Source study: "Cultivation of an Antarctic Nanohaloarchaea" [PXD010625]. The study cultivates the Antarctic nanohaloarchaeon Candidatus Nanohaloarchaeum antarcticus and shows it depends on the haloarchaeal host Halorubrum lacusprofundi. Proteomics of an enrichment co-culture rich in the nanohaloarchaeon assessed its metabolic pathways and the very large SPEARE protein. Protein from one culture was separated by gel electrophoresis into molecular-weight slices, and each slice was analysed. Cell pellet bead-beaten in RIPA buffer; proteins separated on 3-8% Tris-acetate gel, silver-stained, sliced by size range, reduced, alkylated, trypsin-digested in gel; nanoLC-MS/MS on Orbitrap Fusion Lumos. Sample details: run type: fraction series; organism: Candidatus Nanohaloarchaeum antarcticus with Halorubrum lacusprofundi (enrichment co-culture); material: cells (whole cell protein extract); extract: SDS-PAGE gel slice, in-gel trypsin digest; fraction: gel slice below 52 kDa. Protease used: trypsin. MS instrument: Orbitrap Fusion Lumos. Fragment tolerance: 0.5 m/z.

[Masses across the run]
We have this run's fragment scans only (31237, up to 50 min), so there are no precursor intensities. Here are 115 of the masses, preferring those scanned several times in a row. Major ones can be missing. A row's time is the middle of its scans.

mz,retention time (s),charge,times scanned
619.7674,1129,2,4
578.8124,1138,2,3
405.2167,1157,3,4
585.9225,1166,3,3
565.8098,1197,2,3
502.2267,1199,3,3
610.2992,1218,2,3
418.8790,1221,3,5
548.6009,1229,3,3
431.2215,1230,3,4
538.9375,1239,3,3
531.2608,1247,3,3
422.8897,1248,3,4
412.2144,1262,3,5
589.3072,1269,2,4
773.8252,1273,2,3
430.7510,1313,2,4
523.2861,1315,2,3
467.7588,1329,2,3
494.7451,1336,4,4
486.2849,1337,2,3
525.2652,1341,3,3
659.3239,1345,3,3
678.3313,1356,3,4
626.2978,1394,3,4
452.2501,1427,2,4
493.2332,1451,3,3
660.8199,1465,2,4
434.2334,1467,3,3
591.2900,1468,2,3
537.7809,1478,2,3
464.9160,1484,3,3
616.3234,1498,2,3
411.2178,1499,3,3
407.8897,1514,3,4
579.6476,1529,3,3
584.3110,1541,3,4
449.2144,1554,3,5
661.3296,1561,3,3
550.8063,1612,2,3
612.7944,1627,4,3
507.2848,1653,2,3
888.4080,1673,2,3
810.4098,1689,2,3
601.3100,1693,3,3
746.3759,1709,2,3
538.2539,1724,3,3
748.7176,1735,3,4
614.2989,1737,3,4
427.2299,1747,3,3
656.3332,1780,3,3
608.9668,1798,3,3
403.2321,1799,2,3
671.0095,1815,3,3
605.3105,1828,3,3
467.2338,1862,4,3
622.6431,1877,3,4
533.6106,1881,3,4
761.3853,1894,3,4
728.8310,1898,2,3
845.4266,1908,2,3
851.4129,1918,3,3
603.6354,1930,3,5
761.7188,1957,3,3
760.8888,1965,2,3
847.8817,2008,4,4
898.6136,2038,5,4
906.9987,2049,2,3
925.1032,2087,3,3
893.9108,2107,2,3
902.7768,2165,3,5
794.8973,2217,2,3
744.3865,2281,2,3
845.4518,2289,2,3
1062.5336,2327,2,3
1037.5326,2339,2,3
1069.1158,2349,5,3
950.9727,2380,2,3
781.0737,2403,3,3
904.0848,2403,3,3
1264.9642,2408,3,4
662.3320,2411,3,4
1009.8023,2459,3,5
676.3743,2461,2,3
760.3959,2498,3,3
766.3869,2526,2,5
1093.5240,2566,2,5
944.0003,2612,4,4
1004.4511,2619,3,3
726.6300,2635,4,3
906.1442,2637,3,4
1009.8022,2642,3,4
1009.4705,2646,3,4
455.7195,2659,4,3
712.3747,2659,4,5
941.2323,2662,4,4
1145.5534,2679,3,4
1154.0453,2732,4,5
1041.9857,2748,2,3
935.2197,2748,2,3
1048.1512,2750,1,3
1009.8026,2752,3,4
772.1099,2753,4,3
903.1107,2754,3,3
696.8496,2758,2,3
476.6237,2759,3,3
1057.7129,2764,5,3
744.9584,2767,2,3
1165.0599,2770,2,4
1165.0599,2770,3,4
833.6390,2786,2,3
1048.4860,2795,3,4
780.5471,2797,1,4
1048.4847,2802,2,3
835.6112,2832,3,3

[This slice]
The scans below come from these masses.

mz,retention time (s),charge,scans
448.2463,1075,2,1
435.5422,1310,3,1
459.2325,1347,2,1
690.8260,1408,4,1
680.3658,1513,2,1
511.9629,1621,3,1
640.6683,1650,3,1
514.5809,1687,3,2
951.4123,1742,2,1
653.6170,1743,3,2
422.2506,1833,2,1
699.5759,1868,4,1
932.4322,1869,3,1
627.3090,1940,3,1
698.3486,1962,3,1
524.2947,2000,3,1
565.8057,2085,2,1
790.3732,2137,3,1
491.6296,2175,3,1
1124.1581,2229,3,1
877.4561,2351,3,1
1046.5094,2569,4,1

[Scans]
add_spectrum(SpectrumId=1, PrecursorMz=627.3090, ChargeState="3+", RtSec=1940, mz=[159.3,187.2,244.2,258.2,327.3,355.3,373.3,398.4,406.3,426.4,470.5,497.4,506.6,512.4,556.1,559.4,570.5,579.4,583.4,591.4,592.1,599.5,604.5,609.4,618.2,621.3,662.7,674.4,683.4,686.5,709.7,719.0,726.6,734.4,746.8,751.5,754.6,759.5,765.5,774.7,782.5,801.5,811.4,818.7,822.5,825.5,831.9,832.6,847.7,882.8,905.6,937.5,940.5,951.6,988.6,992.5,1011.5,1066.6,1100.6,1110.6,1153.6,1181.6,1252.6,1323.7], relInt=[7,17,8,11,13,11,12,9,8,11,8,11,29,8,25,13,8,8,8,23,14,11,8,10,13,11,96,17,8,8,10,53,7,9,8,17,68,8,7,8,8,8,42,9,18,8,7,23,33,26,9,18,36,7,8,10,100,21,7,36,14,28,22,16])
Proposed sequence: ADGEALAAAVAEHDEALAR
Est. probability: 99%
Fragment matches:
m/z 187.2: b2 or b4^2
m/z 244.2: b3
m/z 373.3: b4
m/z 406.3: y7^2
m/z 426.4: b10-18^2
m/z 497.4: y9-18^2 or y15-18^3
m/z 506.6: y9^2
m/z 556.1: y10^2
m/z 559.4: y5
m/z 591.4: y11^2
m/z 662.7: y13^2
m/z 674.4: y6
m/z 719.0: y14^2
m/z 754.6: y15^2
m/z 811.4: y7
m/z 847.7: y17^2
m/z 940.5: y8
m/z 1011.5: y9
m/z 1110.6: y10
m/z 1181.6: y11
m/z 1252.6: y12
m/z 1323.7: y13

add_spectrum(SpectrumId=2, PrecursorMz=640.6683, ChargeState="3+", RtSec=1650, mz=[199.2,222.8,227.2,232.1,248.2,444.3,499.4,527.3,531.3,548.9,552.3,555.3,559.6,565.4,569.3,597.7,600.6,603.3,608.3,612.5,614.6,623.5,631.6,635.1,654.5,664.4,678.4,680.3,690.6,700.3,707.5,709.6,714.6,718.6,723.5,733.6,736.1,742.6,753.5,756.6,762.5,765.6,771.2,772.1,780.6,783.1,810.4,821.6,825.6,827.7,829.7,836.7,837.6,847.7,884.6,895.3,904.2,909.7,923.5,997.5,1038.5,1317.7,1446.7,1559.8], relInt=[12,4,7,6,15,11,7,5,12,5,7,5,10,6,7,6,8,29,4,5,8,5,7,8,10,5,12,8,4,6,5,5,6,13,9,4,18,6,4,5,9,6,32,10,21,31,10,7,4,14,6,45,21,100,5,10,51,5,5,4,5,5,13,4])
Proposed sequence: ILEEKLRDLSESSGDTK
Est. probability: 99%
Fragment matches:
m/z 199.2: a2
m/z 227.2: b2
m/z 248.2: y2
m/z 499.4: b8^2
m/z 559.6: y15-18^3
m/z 565.4: y15^3
m/z 603.3: y16^3
m/z 654.5: y12^2
m/z 707.5: b12^2
m/z 718.6: y13^2
m/z 723.5: y7
m/z 783.1: y14^2
m/z 810.4: y8
m/z 836.7: b15^2
m/z 847.7: y15^2
m/z 895.3: y16-18^2 or y16-17^2
m/z 904.2: y16^2
m/z 923.5: y9
m/z 997.5: b8
m/z 1038.5: y10

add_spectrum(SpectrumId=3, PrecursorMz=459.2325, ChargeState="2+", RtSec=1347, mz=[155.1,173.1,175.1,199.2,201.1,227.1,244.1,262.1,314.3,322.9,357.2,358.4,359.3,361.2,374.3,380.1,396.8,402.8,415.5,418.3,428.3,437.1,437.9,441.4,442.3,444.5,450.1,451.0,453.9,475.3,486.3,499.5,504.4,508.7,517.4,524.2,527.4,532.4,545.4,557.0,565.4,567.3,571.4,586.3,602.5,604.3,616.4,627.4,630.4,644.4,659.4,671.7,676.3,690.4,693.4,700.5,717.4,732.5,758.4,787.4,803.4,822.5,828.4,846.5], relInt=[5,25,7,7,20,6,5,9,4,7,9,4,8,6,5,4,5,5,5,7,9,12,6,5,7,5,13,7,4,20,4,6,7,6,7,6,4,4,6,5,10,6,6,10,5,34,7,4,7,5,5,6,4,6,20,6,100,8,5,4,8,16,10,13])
Proposed sequence: AELENVDK
Est. probability: 95%
Fragment matches:
m/z 173.1: a2
m/z 201.1: b2
m/z 244.1: y2-18
m/z 262.1: y2
m/z 314.3: b3
m/z 361.2: y3
m/z 450.1: prec-18^2
m/z 475.3: y4
m/z 586.3: y5-18
m/z 604.3: y5
m/z 700.5: y6-17
m/z 717.4: y6
m/z 828.4: y7-18
m/z 846.5: y7

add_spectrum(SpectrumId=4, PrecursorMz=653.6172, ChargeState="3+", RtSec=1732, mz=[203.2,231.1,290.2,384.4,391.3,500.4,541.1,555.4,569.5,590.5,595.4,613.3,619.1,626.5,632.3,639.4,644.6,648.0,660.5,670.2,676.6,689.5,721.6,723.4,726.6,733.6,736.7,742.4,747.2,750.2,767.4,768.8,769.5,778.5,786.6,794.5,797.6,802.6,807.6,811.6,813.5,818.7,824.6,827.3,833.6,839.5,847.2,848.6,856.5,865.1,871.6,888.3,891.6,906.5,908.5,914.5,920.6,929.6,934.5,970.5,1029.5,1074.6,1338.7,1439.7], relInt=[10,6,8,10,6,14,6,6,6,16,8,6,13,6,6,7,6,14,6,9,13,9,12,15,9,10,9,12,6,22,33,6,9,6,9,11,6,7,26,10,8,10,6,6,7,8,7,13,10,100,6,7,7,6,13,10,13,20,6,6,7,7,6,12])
Proposed sequence: TEDDFDVQYVERD(cam)DR
Est. probability: 25%
Not ruled out: TEDDFDVQYVE(cam)RDDR 20%; TEDD(cam)FDVQYVERDDR 15%
The doubt is over which residue is modified.
Fragment matches for the first candidate:
m/z 203.2: a2
m/z 231.1: b2
m/z 290.2: y2
m/z 500.4: y11^3
m/z 569.5: y8^2
m/z 619.1: y9^2
m/z 648.0: prec-18^3
m/z 676.6: y10^2
m/z 723.4: b6
m/z 747.2: y5
m/z 750.2: y11^2
m/z 807.6: y12^2
m/z 865.1: y13^2
m/z 920.6: y14-18^2
m/z 929.6: y14^2

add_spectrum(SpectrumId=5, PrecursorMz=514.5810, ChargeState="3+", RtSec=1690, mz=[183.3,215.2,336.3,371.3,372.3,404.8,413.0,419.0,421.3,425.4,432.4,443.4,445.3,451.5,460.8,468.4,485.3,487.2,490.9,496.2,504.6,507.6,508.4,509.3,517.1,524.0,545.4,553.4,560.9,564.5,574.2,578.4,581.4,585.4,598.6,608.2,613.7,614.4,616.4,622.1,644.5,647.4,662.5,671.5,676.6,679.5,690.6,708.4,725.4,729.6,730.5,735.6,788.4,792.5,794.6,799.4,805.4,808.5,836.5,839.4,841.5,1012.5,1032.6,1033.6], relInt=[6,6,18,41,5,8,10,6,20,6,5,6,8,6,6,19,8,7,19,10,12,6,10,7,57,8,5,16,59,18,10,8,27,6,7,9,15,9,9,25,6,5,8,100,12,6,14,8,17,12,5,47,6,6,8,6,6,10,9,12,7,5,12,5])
Proposed sequence: unknown

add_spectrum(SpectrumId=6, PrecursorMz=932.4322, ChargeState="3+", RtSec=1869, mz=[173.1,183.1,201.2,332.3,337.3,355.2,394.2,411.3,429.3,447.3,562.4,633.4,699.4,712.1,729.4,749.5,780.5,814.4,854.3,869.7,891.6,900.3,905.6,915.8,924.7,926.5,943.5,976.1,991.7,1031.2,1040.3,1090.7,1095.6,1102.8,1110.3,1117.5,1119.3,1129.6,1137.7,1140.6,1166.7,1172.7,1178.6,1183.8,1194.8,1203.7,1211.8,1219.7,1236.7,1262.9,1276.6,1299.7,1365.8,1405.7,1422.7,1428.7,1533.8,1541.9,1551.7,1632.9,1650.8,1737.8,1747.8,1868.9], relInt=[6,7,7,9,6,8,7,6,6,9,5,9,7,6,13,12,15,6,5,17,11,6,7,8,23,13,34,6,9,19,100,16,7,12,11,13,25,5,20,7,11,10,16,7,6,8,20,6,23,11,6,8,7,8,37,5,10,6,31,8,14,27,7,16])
Proposed sequence: EAATGEGTPIMSVEGEGHVYFADDGKK
Est. probability: 99%
Fragment matches:
m/z 173.1: a2
m/z 183.1: b2-18
m/z 201.2: b2
m/z 332.3: y3
m/z 355.2: b4-18
m/z 429.3: y4-18
m/z 447.3: y4
m/z 562.4: y5
m/z 633.4: y6
m/z 699.4: b8-18
m/z 712.1: y13^2
m/z 780.5: y7
m/z 814.4: b9
m/z 869.7: y16^2
m/z 943.5: y8
m/z 991.7: y18^2
m/z 1031.2: y19-18^2
m/z 1040.3: y19^2
m/z 1090.7: y20^2
m/z 1110.3: y21-18^2
m/z 1117.5: b22^2 or a12
m/z 1119.3: y21^2
m/z 1183.8: y22^2
m/z 1219.7: y11-17
m/z 1236.7: y11
m/z 1262.9: y24^2
m/z 1365.8: y12
m/z 1405.7: y13-17
m/z 1422.7: y13
m/z 1533.8: y14-18
m/z 1541.9: b16-18
m/z 1551.7: y14
m/z 1650.8: y15
m/z 1737.8: y16
m/z 1868.9: y17

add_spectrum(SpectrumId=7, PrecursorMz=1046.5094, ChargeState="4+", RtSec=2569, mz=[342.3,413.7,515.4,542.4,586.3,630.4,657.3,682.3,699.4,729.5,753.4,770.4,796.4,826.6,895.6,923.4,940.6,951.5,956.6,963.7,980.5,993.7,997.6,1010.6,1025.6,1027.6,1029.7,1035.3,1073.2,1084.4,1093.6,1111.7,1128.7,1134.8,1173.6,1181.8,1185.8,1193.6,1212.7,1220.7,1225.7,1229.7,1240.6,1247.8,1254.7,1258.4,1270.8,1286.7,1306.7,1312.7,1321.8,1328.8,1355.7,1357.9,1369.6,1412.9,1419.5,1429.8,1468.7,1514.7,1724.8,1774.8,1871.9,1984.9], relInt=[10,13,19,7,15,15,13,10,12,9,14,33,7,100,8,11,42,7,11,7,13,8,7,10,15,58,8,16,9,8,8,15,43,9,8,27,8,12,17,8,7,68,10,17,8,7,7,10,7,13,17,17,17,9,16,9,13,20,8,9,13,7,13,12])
Proposed sequence: IDLAGDNAPIMEDIGSSIAEHND(me)DFVTVTTSNPVDLLNR
Est. probability: 40%
Not ruled out: IDLAGDNAPIMEDIGSSIAEHNDD(me)FVTVTTSNPVDLLNR 30%; IDLAGDNAPIMEDIGSSIAE(me)HNDDFVTVTTSNPVDLLNR 15%
The doubt is over which residue is modified.
Fragment matches for the first candidate:
m/z 342.3: b3
m/z 515.4: y4
m/z 630.4: y5
m/z 682.3: b7-17
m/z 699.4: b7
m/z 729.5: y6
m/z 753.4: b8-17
m/z 770.4: b8
m/z 826.6: y7
m/z 940.6: y8
m/z 951.5: y17-18^2
m/z 963.7: b10-17
m/z 980.5: b10
m/z 1010.6: y9-17
m/z 1027.6: y9
m/z 1093.6: b11-18
m/z 1111.7: b11
m/z 1128.7: y10
m/z 1212.7: y11-17
m/z 1229.7: y11
m/z 1240.6: b12
m/z 1254.7: b24^2
m/z 1328.8: y12
m/z 1355.7: b13
m/z 1412.9: y13-17
m/z 1429.8: y13
m/z 1468.7: b14

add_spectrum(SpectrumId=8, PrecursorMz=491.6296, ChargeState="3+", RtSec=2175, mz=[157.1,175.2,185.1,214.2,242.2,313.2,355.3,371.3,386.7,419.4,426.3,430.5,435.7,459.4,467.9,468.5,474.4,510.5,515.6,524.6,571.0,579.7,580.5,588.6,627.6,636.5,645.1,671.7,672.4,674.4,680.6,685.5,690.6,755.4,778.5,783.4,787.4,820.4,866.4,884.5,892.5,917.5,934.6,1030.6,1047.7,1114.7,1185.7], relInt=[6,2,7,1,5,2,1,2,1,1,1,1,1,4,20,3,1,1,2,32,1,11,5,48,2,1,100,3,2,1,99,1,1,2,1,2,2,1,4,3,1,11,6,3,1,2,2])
Proposed sequence: IALQLPFYRPVR
Est. probability: 99%
Fragment matches:
m/z 185.1: b2
m/z 467.9: y7^2
m/z 524.6: y8^2
m/z 579.7: y9-17^2 or y9-18^2
m/z 588.6: y9^2
m/z 636.5: b6
m/z 645.1: y10^2
m/z 672.4: y5-18
m/z 680.6: y11^2
m/z 783.4: b7
m/z 917.5: y7-17
m/z 934.6: y7
m/z 1030.6: y8-17

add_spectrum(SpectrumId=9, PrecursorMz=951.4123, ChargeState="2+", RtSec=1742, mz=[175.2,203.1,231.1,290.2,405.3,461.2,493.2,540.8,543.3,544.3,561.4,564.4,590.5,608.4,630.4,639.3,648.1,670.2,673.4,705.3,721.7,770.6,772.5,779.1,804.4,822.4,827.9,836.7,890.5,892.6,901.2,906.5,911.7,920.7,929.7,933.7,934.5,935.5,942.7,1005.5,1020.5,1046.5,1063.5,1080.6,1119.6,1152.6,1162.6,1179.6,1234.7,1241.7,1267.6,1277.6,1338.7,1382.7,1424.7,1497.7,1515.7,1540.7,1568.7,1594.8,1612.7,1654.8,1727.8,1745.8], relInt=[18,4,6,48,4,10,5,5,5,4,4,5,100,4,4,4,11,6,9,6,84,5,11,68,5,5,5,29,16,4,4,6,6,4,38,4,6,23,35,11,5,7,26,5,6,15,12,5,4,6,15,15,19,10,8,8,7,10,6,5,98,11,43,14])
Proposed sequence: TEDDFDVQYVERDDR
Est. probability: 99%
Fragment matches:
m/z 175.2: y1
m/z 203.1: a2
m/z 231.1: b2
m/z 290.2: y2
m/z 405.3: y3
m/z 461.2: b4
m/z 540.8: y8^2
m/z 543.3: y4-18
m/z 561.4: y4
m/z 590.5: y9^2
m/z 608.4: b5
m/z 648.1: y10^2
m/z 673.4: y5-17
m/z 705.3: b6-18
m/z 721.7: y11^2
m/z 772.5: y6-17
m/z 779.1: y12^2
m/z 804.4: b7-18
m/z 822.4: b7
m/z 836.7: y13^2
m/z 901.2: y14^2
m/z 934.5: y7-18
m/z 935.5: y7-17
m/z 942.7: prec-18^2
m/z 1063.5: y8-17
m/z 1080.6: y8
m/z 1162.6: y9-17
m/z 1179.6: y9
m/z 1277.6: y10-17
m/z 1424.7: y11-17
m/z 1497.7: b12
m/z 1594.8: b13-18
m/z 1612.7: b13
m/z 1654.8: y13-17
m/z 1727.8: b14

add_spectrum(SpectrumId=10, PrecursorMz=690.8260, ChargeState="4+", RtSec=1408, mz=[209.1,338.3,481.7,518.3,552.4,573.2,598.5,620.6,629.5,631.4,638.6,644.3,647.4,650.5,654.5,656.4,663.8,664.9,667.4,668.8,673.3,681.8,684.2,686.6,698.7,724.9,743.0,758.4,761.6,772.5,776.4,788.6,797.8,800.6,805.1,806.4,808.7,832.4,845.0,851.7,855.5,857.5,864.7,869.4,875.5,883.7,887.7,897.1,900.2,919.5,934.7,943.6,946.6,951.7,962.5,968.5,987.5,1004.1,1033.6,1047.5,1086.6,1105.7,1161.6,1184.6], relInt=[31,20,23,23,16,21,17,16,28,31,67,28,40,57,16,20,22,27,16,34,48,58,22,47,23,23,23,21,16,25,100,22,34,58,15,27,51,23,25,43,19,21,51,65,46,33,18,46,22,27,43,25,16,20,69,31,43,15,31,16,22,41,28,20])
Proposed sequence: AHETLDSDVSEKTADQASVEEGKGEK
Est. probability: 99%
Fragment matches:
m/z 209.1: b2
m/z 338.3: b3
m/z 518.3: y5
m/z 552.4: b5
m/z 598.5: y17^3
m/z 631.4: y18^3
m/z 647.4: y6
m/z 667.4: b6
m/z 686.6: prec-18^4
m/z 724.9: y14^2
m/z 743.0: b14^2
m/z 758.4: y7-18
m/z 776.4: y7
m/z 800.6: b15^2
m/z 808.7: y23^3
m/z 851.7: y24^3
m/z 855.5: b16-18^2
m/z 857.5: y8-18
m/z 864.7: b16^2
m/z 869.4: b8
m/z 875.5: y8
m/z 897.1: y17^2
m/z 900.2: b17^2
m/z 943.6: b18^2
m/z 946.6: y18^2
m/z 962.5: y9
m/z 968.5: b9
m/z 1004.1: y19^2
m/z 1033.6: y10
m/z 1047.5: y20^2
m/z 1161.6: y11
m/z 1184.6: b11

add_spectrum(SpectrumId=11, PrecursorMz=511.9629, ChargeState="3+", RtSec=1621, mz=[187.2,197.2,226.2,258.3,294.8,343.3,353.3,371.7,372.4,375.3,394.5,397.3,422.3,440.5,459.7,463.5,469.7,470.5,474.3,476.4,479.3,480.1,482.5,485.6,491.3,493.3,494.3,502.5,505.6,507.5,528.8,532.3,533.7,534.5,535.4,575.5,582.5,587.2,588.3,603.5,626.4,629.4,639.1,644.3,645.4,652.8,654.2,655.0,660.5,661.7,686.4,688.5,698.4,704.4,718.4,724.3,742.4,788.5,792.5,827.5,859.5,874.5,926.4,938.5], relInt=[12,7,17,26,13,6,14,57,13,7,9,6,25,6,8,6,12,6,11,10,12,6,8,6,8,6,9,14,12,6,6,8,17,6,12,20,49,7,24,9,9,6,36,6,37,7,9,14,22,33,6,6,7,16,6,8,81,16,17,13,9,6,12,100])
Proposed sequence: SGIIPKPVPGPNTTR
Est. probability: 99%
Fragment matches:
m/z 258.3: b3
m/z 294.8: y5^2
m/z 353.3: b4-18
m/z 371.7: y7^2
m/z 469.7: y9^2
m/z 491.3: y4
m/z 582.5: y11^2
m/z 588.3: y5
m/z 639.1: y12^2
m/z 645.4: y6
m/z 724.3: y14^2
m/z 742.4: y7
m/z 792.5: b8
m/z 938.5: y9

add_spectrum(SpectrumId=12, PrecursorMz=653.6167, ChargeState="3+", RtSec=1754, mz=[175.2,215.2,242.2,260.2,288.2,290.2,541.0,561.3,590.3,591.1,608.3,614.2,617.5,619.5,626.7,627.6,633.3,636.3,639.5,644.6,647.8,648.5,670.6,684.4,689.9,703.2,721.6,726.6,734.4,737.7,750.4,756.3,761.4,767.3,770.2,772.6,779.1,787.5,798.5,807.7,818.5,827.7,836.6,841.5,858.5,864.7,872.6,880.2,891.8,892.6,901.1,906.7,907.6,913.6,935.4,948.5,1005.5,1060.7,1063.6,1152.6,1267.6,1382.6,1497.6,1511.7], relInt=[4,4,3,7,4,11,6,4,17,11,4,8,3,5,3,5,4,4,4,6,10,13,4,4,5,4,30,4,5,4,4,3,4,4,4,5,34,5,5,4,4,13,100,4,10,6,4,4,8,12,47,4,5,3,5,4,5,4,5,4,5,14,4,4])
Compared with scan 9, this peptide measures about 57.02 Da heavier. The peaks in common include scan 9's y2, y4, y8^2, y9^2, y11^2, y12^2, y13^2 and y14^2. Moved by the same mass: that scan's b2 to 288.2.
Proposed sequence: (cam)-TEDDFDVQYVERDDR
Est. probability: 70%
Not ruled out: TE(cam)DDFDVQYVERDDR 15%
The doubt is over which residue is modified.
Fragment matches for the first candidate:
m/z 175.2: y1
m/z 260.2: a2
m/z 288.2: b2
m/z 290.2: y2
m/z 541.0: y8^2
m/z 561.3: y4
m/z 590.3: y9^2
m/z 721.6: y11^2
m/z 779.1: y12^2
m/z 827.7: y13-18^2 or y13-17^2
m/z 836.6: y13^2
m/z 891.8: y14-18^2
m/z 901.1: y14^2

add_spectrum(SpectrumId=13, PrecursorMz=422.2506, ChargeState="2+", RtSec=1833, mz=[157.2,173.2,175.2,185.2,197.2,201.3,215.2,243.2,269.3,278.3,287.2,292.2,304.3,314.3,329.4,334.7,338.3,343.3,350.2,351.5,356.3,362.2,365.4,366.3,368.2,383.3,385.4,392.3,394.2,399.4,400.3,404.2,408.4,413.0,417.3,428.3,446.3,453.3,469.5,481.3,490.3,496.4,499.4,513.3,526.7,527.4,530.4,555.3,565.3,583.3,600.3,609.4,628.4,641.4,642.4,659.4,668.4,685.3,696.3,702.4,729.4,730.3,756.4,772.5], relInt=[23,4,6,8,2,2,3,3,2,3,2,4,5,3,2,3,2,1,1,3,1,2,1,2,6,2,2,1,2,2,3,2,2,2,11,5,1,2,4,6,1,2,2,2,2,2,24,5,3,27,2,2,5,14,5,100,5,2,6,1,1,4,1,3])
Proposed sequence: AIELLER
Est. probability: 98%
Fragment matches:
m/z 157.2: a2 or y1-18
m/z 175.2: y1
m/z 185.2: b2
m/z 287.2: y2-17
m/z 304.3: y2
m/z 314.3: b3
m/z 400.3: y3-17
m/z 417.3: y3
m/z 530.4: y4
m/z 641.4: y5-18 or a6
m/z 659.4: y5
m/z 772.5: y6

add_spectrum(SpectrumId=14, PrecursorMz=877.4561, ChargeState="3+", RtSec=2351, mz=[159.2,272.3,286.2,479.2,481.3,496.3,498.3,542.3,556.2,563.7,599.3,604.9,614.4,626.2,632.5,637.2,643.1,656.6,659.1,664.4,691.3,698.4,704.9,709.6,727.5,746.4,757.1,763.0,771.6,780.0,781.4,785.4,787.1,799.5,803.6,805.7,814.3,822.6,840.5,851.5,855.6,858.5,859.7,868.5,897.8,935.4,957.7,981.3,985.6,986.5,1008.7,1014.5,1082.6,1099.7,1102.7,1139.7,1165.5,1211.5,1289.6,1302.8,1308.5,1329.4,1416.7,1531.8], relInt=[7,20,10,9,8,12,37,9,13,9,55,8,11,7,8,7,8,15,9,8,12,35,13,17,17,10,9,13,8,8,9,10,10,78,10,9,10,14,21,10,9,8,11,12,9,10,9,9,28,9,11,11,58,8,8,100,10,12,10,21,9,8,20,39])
Proposed sequence: TTTQVTLIQIDNYGPWTVTPEPR
Est. probability: 99%
Fragment matches:
m/z 159.2: Imm-W
m/z 272.3: y2
m/z 286.2: b3-18
m/z 481.3: y4-17
m/z 498.3: y4
m/z 599.3: y5
m/z 614.4: b6-18
m/z 632.5: b6
m/z 643.1: y11-18^2
m/z 698.4: y6
m/z 727.5: b7-18
m/z 746.4: b13^2
m/z 799.5: y7
m/z 840.5: b8-18
m/z 858.5: b8
m/z 985.6: y8
m/z 986.5: y8 13C
m/z 1082.6: y9
m/z 1099.7: b10
m/z 1139.7: y10
m/z 1302.8: y11
m/z 1416.7: y12
m/z 1531.8: y13

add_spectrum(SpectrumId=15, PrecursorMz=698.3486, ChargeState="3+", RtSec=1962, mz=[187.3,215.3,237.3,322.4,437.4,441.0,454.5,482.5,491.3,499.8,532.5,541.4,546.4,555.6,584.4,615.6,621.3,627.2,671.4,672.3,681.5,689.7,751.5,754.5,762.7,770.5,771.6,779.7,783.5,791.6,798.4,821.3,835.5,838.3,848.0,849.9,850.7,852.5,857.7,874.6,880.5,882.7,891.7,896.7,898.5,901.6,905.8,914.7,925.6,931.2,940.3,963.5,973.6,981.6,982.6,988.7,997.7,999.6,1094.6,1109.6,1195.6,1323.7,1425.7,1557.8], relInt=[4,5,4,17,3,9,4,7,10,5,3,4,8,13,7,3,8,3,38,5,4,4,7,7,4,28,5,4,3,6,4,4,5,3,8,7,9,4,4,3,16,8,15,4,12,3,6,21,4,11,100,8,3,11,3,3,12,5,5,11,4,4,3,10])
Proposed sequence: VDPSIRPAEETQVSFDFR
Est. probability: 99%
Fragment matches:
m/z 187.3: a2
m/z 215.3: b2
m/z 322.4: y2
m/z 437.4: y3
m/z 441.0: y7-18^2
m/z 584.4: y4
m/z 671.4: y5
m/z 672.3: y5 13C
m/z 770.5: y6
m/z 771.6: y6 13C
m/z 791.6: y13^2
m/z 848.0: y14^2
m/z 880.5: y7-18
m/z 891.7: y15^2
m/z 898.5: y7
m/z 931.2: y16-18^2
m/z 940.3: y16^2
m/z 981.6: y8-18
m/z 988.7: y17-18^2
m/z 997.7: y17^2
m/z 999.6: y8
m/z 1094.6: b10
m/z 1195.6: b11
m/z 1323.7: b12
m/z 1425.7: y12

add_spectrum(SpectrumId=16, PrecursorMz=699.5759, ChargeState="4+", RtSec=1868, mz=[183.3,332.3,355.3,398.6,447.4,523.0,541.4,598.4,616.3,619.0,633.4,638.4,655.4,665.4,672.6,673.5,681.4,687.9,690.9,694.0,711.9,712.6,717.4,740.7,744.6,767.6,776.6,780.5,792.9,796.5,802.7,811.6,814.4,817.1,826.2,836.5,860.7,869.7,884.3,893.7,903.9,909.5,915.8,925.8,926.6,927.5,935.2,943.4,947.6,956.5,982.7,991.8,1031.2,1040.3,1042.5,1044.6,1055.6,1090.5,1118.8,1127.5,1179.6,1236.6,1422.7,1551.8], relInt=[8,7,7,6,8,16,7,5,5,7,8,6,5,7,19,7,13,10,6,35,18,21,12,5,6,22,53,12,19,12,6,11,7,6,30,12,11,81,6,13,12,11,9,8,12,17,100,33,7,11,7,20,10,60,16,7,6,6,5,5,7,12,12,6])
Same neutral mass as scan 6, in a different charge state and at about the same time. Recurring here: scan 6's y11, y13, y13^2, y14, y16^2, y18^2, y19^2 and y20^2.
Proposed sequence: EAATGEGTPIMSVEGEGHVYFADDGKK
Est. probability: 99%
Fragment matches:
m/z 332.3: y3
m/z 355.3: b4-18
m/z 447.4: y4
m/z 598.4: b7-18
m/z 619.0: y11^2
m/z 633.4: y6
m/z 694.0: y19^3
m/z 711.9: y13^2
m/z 717.4: b8
m/z 776.6: y14^2
m/z 780.5: y7 or b16^2
m/z 796.5: b9-18
m/z 814.4: b9
m/z 817.1: y15-18^2
m/z 826.2: y15^2
m/z 869.7: y16^2
m/z 909.5: b10-18
m/z 927.5: b10
m/z 935.2: y17^2
m/z 943.4: y8
m/z 982.7: y18-18^2
m/z 991.8: y18^2
m/z 1031.2: y19-18^2
m/z 1040.3: y19^2
m/z 1042.5: y9
m/z 1090.5: y20^2
m/z 1127.5: b12-18
m/z 1179.6: y10
m/z 1236.6: y11
m/z 1422.7: y13
m/z 1551.8: y14

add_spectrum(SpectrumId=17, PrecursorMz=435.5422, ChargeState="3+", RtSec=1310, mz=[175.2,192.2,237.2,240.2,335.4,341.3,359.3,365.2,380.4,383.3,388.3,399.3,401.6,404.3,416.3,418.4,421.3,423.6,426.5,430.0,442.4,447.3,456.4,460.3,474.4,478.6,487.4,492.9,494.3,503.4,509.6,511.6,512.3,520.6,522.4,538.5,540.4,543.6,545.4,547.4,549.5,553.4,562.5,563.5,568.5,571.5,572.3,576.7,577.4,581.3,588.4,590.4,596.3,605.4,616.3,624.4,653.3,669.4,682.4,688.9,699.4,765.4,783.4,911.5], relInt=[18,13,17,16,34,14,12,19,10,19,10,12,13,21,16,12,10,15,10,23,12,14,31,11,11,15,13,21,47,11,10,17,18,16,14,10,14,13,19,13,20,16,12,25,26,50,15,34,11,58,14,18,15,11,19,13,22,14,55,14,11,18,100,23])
Proposed sequence: YTEKTTSGFDR
Est. probability: 98%
Fragment matches:
m/z 175.2: y1
m/z 456.4: y8^2
m/z 494.3: y4
m/z 571.5: y10^2
m/z 581.3: y5
m/z 682.4: y6
m/z 783.4: y7
m/z 911.5: y8

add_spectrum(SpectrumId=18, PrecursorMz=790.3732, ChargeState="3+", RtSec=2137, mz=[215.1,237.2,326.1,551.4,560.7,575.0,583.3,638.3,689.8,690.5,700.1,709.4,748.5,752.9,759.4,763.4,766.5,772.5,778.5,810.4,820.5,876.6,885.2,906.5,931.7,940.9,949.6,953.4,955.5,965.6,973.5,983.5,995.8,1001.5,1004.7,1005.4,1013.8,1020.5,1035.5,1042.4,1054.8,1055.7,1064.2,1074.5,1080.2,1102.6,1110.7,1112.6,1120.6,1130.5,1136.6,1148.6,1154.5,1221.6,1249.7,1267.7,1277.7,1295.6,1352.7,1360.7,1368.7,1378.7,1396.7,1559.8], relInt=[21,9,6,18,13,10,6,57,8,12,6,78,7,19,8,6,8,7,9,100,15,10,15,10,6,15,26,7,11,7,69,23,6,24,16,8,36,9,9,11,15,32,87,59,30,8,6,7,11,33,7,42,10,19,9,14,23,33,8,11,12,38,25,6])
Proposed sequence: ELTQEERDFFTYTASNYVR
Est. probability: 99%
Fragment matches:
m/z 215.1: a2
m/z 326.1: b3-18
m/z 551.4: y4
m/z 575.0: b9^2
m/z 583.3: b5-18
m/z 638.3: y5
m/z 689.8: b11-18^2
m/z 709.4: y6
m/z 810.4: y7
m/z 820.5: y13^2
m/z 885.2: y14^2
m/z 949.6: y15^2
m/z 955.5: y8-18
m/z 973.5: y8
m/z 983.5: b8-18
m/z 1001.5: b8
m/z 1004.7: y16-18^2
m/z 1013.8: y16^2
m/z 1064.2: y17^2
m/z 1074.5: y9
m/z 1120.6: y18^2
m/z 1130.5: b9-18
m/z 1148.6: b9
m/z 1221.6: y10
m/z 1277.7: b10-18
m/z 1295.6: b10
m/z 1368.7: y11
m/z 1378.7: b11-18
m/z 1396.7: b11
m/z 1559.8: b12

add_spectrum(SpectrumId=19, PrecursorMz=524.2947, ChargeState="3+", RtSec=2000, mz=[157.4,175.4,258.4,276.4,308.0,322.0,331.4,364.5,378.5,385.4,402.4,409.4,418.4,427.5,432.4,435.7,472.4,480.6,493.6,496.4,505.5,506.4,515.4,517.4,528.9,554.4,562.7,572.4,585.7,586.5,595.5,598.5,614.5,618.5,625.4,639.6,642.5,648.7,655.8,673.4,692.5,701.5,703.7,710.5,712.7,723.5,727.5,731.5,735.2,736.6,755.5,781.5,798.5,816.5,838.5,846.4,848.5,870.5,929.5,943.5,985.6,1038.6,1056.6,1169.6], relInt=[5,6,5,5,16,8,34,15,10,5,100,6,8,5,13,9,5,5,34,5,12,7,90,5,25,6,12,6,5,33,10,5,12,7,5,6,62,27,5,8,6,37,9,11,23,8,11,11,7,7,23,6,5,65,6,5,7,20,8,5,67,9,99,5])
Proposed sequence: FQRPLIDDALAGVR
Est. probability: 99%
Fragment matches:
m/z 258.4: y5^2
m/z 322.0: b5^2
m/z 331.4: y3
m/z 378.5: b6^2
m/z 402.4: y4
m/z 432.4: b3
m/z 435.7: b7^2
m/z 493.6: b8^2
m/z 515.4: y5
m/z 528.9: b9^2
m/z 586.5: y6
m/z 614.5: a5
m/z 625.4: b5-17
m/z 642.5: b5
m/z 648.7: y12^2
m/z 701.5: y7
m/z 703.7: y13-18^2
m/z 712.7: y13^2
m/z 727.5: a6
m/z 755.5: b6
m/z 798.5: y8-18
m/z 816.5: y8
m/z 870.5: b7
m/z 929.5: y9
m/z 985.6: b8
m/z 1038.6: b9-18
m/z 1056.6: b9
m/z 1169.6: b10

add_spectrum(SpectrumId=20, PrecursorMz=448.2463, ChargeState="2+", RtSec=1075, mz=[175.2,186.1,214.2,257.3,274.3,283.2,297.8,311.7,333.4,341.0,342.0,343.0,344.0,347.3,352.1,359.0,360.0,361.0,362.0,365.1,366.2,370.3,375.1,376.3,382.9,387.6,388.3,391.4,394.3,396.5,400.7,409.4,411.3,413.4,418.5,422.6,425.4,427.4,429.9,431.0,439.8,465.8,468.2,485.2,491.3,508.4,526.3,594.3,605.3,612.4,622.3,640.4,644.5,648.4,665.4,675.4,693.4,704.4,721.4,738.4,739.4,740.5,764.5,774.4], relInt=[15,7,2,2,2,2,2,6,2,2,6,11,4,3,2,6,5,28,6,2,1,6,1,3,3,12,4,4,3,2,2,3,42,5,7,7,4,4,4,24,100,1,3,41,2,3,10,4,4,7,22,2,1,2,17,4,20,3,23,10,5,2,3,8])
Proposed sequence: NVRDHVR
Est. probability: 90%
Fragment matches:
m/z 175.2: y1
m/z 186.1: a2
m/z 370.3: b3
m/z 394.3: y3-17
m/z 411.3: y3
m/z 468.2: b4-17
m/z 485.2: b4
m/z 508.4: y4-18
m/z 526.3: y4
m/z 594.3: a5
m/z 605.3: b5-17
m/z 622.3: b5
m/z 665.4: y5-17
m/z 693.4: a6
m/z 704.4: b6-17
m/z 721.4: b6
m/z 764.5: y6-17

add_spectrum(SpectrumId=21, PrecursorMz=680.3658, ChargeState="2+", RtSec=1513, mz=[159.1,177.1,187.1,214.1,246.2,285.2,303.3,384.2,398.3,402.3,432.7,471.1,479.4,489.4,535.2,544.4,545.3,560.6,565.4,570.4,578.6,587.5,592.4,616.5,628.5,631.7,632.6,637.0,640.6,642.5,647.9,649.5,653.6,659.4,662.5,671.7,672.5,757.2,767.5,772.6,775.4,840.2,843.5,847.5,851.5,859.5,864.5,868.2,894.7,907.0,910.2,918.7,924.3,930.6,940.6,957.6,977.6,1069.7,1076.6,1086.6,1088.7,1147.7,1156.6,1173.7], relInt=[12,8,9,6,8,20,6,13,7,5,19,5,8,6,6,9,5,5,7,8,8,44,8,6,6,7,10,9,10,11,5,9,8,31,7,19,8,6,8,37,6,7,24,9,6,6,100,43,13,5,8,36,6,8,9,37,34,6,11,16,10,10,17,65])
Proposed sequence: SVSENAINLEKR
Est. probability: 99%
Fragment matches:
m/z 159.1: a2
m/z 187.1: b2
m/z 246.2: a3
m/z 285.2: y2-18
m/z 303.3: y2
m/z 479.4: y8^2
m/z 570.4: b6-18
m/z 587.5: y10^2
m/z 637.0: y11^2
m/z 642.5: y5-17
m/z 659.4: y5
m/z 671.7: prec-18^2
m/z 772.6: y6
m/z 843.5: y7
m/z 940.6: y8-17
m/z 957.6: y8
m/z 1069.7: y9-17
m/z 1086.6: y9
m/z 1156.6: y10-17
m/z 1173.7: y10

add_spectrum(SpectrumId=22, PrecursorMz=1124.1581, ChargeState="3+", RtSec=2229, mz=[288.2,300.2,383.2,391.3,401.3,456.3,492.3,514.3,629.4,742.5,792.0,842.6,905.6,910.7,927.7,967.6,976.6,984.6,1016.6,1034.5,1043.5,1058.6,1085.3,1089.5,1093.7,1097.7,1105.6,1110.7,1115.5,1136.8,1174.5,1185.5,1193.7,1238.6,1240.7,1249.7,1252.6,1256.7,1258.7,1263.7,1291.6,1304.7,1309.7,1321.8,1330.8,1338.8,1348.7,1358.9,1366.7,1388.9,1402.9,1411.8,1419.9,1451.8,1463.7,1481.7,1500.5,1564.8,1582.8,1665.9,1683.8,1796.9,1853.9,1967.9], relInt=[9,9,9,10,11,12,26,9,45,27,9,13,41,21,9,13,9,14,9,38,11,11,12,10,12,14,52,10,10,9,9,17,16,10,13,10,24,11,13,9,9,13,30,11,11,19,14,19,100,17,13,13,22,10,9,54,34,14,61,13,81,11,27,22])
Proposed sequence: LGETMYC(cam)ENSAFNGLTTDGGFAEYLHTSER
Est. probability: 99%
Fragment matches:
m/z 300.2: b3
m/z 383.2: b4-18
m/z 391.3: y3
m/z 401.3: b4
m/z 492.3: y4
m/z 514.3: b5-18
m/z 629.4: y5
m/z 742.5: y6
m/z 792.0: y14^2
m/z 842.6: y15^2
m/z 905.6: y7
m/z 927.7: y17^2
m/z 984.6: y18^2
m/z 1016.6: y8-18
m/z 1034.5: y8
m/z 1093.7: y20^2
m/z 1105.6: y9
m/z 1185.5: b10
m/z 1238.6: b11-18
m/z 1249.7: y23-18^2
m/z 1252.6: y10
m/z 1258.7: y23^2
m/z 1291.6: y11-18
m/z 1309.7: y11
m/z 1338.8: y24^2
m/z 1348.7: y12-18
m/z 1366.7: y12
m/z 1463.7: y13-18
m/z 1481.7: y13
m/z 1564.8: y14-18
m/z 1582.8: y14
m/z 1683.8: y15
m/z 1796.9: y16
m/z 1853.9: y17
m/z 1967.9: y18

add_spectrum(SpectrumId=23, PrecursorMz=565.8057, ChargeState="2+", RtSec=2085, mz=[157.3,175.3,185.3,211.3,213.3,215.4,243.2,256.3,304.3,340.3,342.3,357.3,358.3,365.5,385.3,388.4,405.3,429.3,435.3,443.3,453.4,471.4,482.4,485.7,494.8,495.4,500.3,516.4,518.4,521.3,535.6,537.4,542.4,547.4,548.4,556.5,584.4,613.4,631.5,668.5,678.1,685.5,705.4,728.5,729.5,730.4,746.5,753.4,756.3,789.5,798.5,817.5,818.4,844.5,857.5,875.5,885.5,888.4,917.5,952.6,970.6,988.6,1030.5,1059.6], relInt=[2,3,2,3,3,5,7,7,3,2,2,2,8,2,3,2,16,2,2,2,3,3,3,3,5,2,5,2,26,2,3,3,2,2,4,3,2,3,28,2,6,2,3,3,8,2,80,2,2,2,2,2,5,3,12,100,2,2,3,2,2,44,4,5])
Proposed sequence: AALEDLLTER
Est. probability: 99%
Fragment matches:
m/z 157.3: y1-18
m/z 175.3: y1
m/z 256.3: b3
m/z 304.3: y2
m/z 385.3: b4
m/z 405.3: y3
m/z 482.4: b5-18
m/z 518.4: y4
m/z 631.5: y5
m/z 728.5: y6-18
m/z 729.5: y6-17
m/z 730.4: y6-17 13C
m/z 746.5: y6
m/z 857.5: y7-18
m/z 875.5: y7
m/z 970.6: y8-18
m/z 988.6: y8
m/z 1059.6: y9

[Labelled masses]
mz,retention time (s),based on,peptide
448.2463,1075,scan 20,NVRDHVR
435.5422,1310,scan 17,YTEKTTSGFDR
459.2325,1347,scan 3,AELENVDK
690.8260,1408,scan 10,AHETLDSDVSEKTADQASVEEGKGEK
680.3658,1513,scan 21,SVSENAINLEKR
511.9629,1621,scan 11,SGIIPKPVPGPNTTR
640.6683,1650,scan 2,ILEEKLRDLSESSGDTK
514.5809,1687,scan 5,unlabelled
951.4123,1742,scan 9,TEDDFDVQYVERDDR
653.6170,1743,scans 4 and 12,(cam)-TEDDFDVQYVERDDR (site uncertain)
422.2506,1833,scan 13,AIELLER
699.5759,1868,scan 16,EAATGEGTPIMSVEGEGHVYFADDGKK
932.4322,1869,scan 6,EAATGEGTPIMSVEGEGHVYFADDGKK
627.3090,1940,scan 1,ADGEALAAAVAEHDEALAR
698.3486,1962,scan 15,VDPSIRPAEETQVSFDFR
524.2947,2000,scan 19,FQRPLIDDALAGVR
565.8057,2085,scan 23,AALEDLLTER
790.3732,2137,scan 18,ELTQEERDFFTYTASNYVR
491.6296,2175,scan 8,IALQLPFYRPVR
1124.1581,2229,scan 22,LGETMYC(cam)ENSAFNGLTTDGGFAEYLHTSER
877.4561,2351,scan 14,TTTQVTLIQIDNYGPWTVTPEPR
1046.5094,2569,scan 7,IDLAGDNAPIMEDIGSSIAEHND(me)DFVTVTTSNPVDLLNR (site uncertain)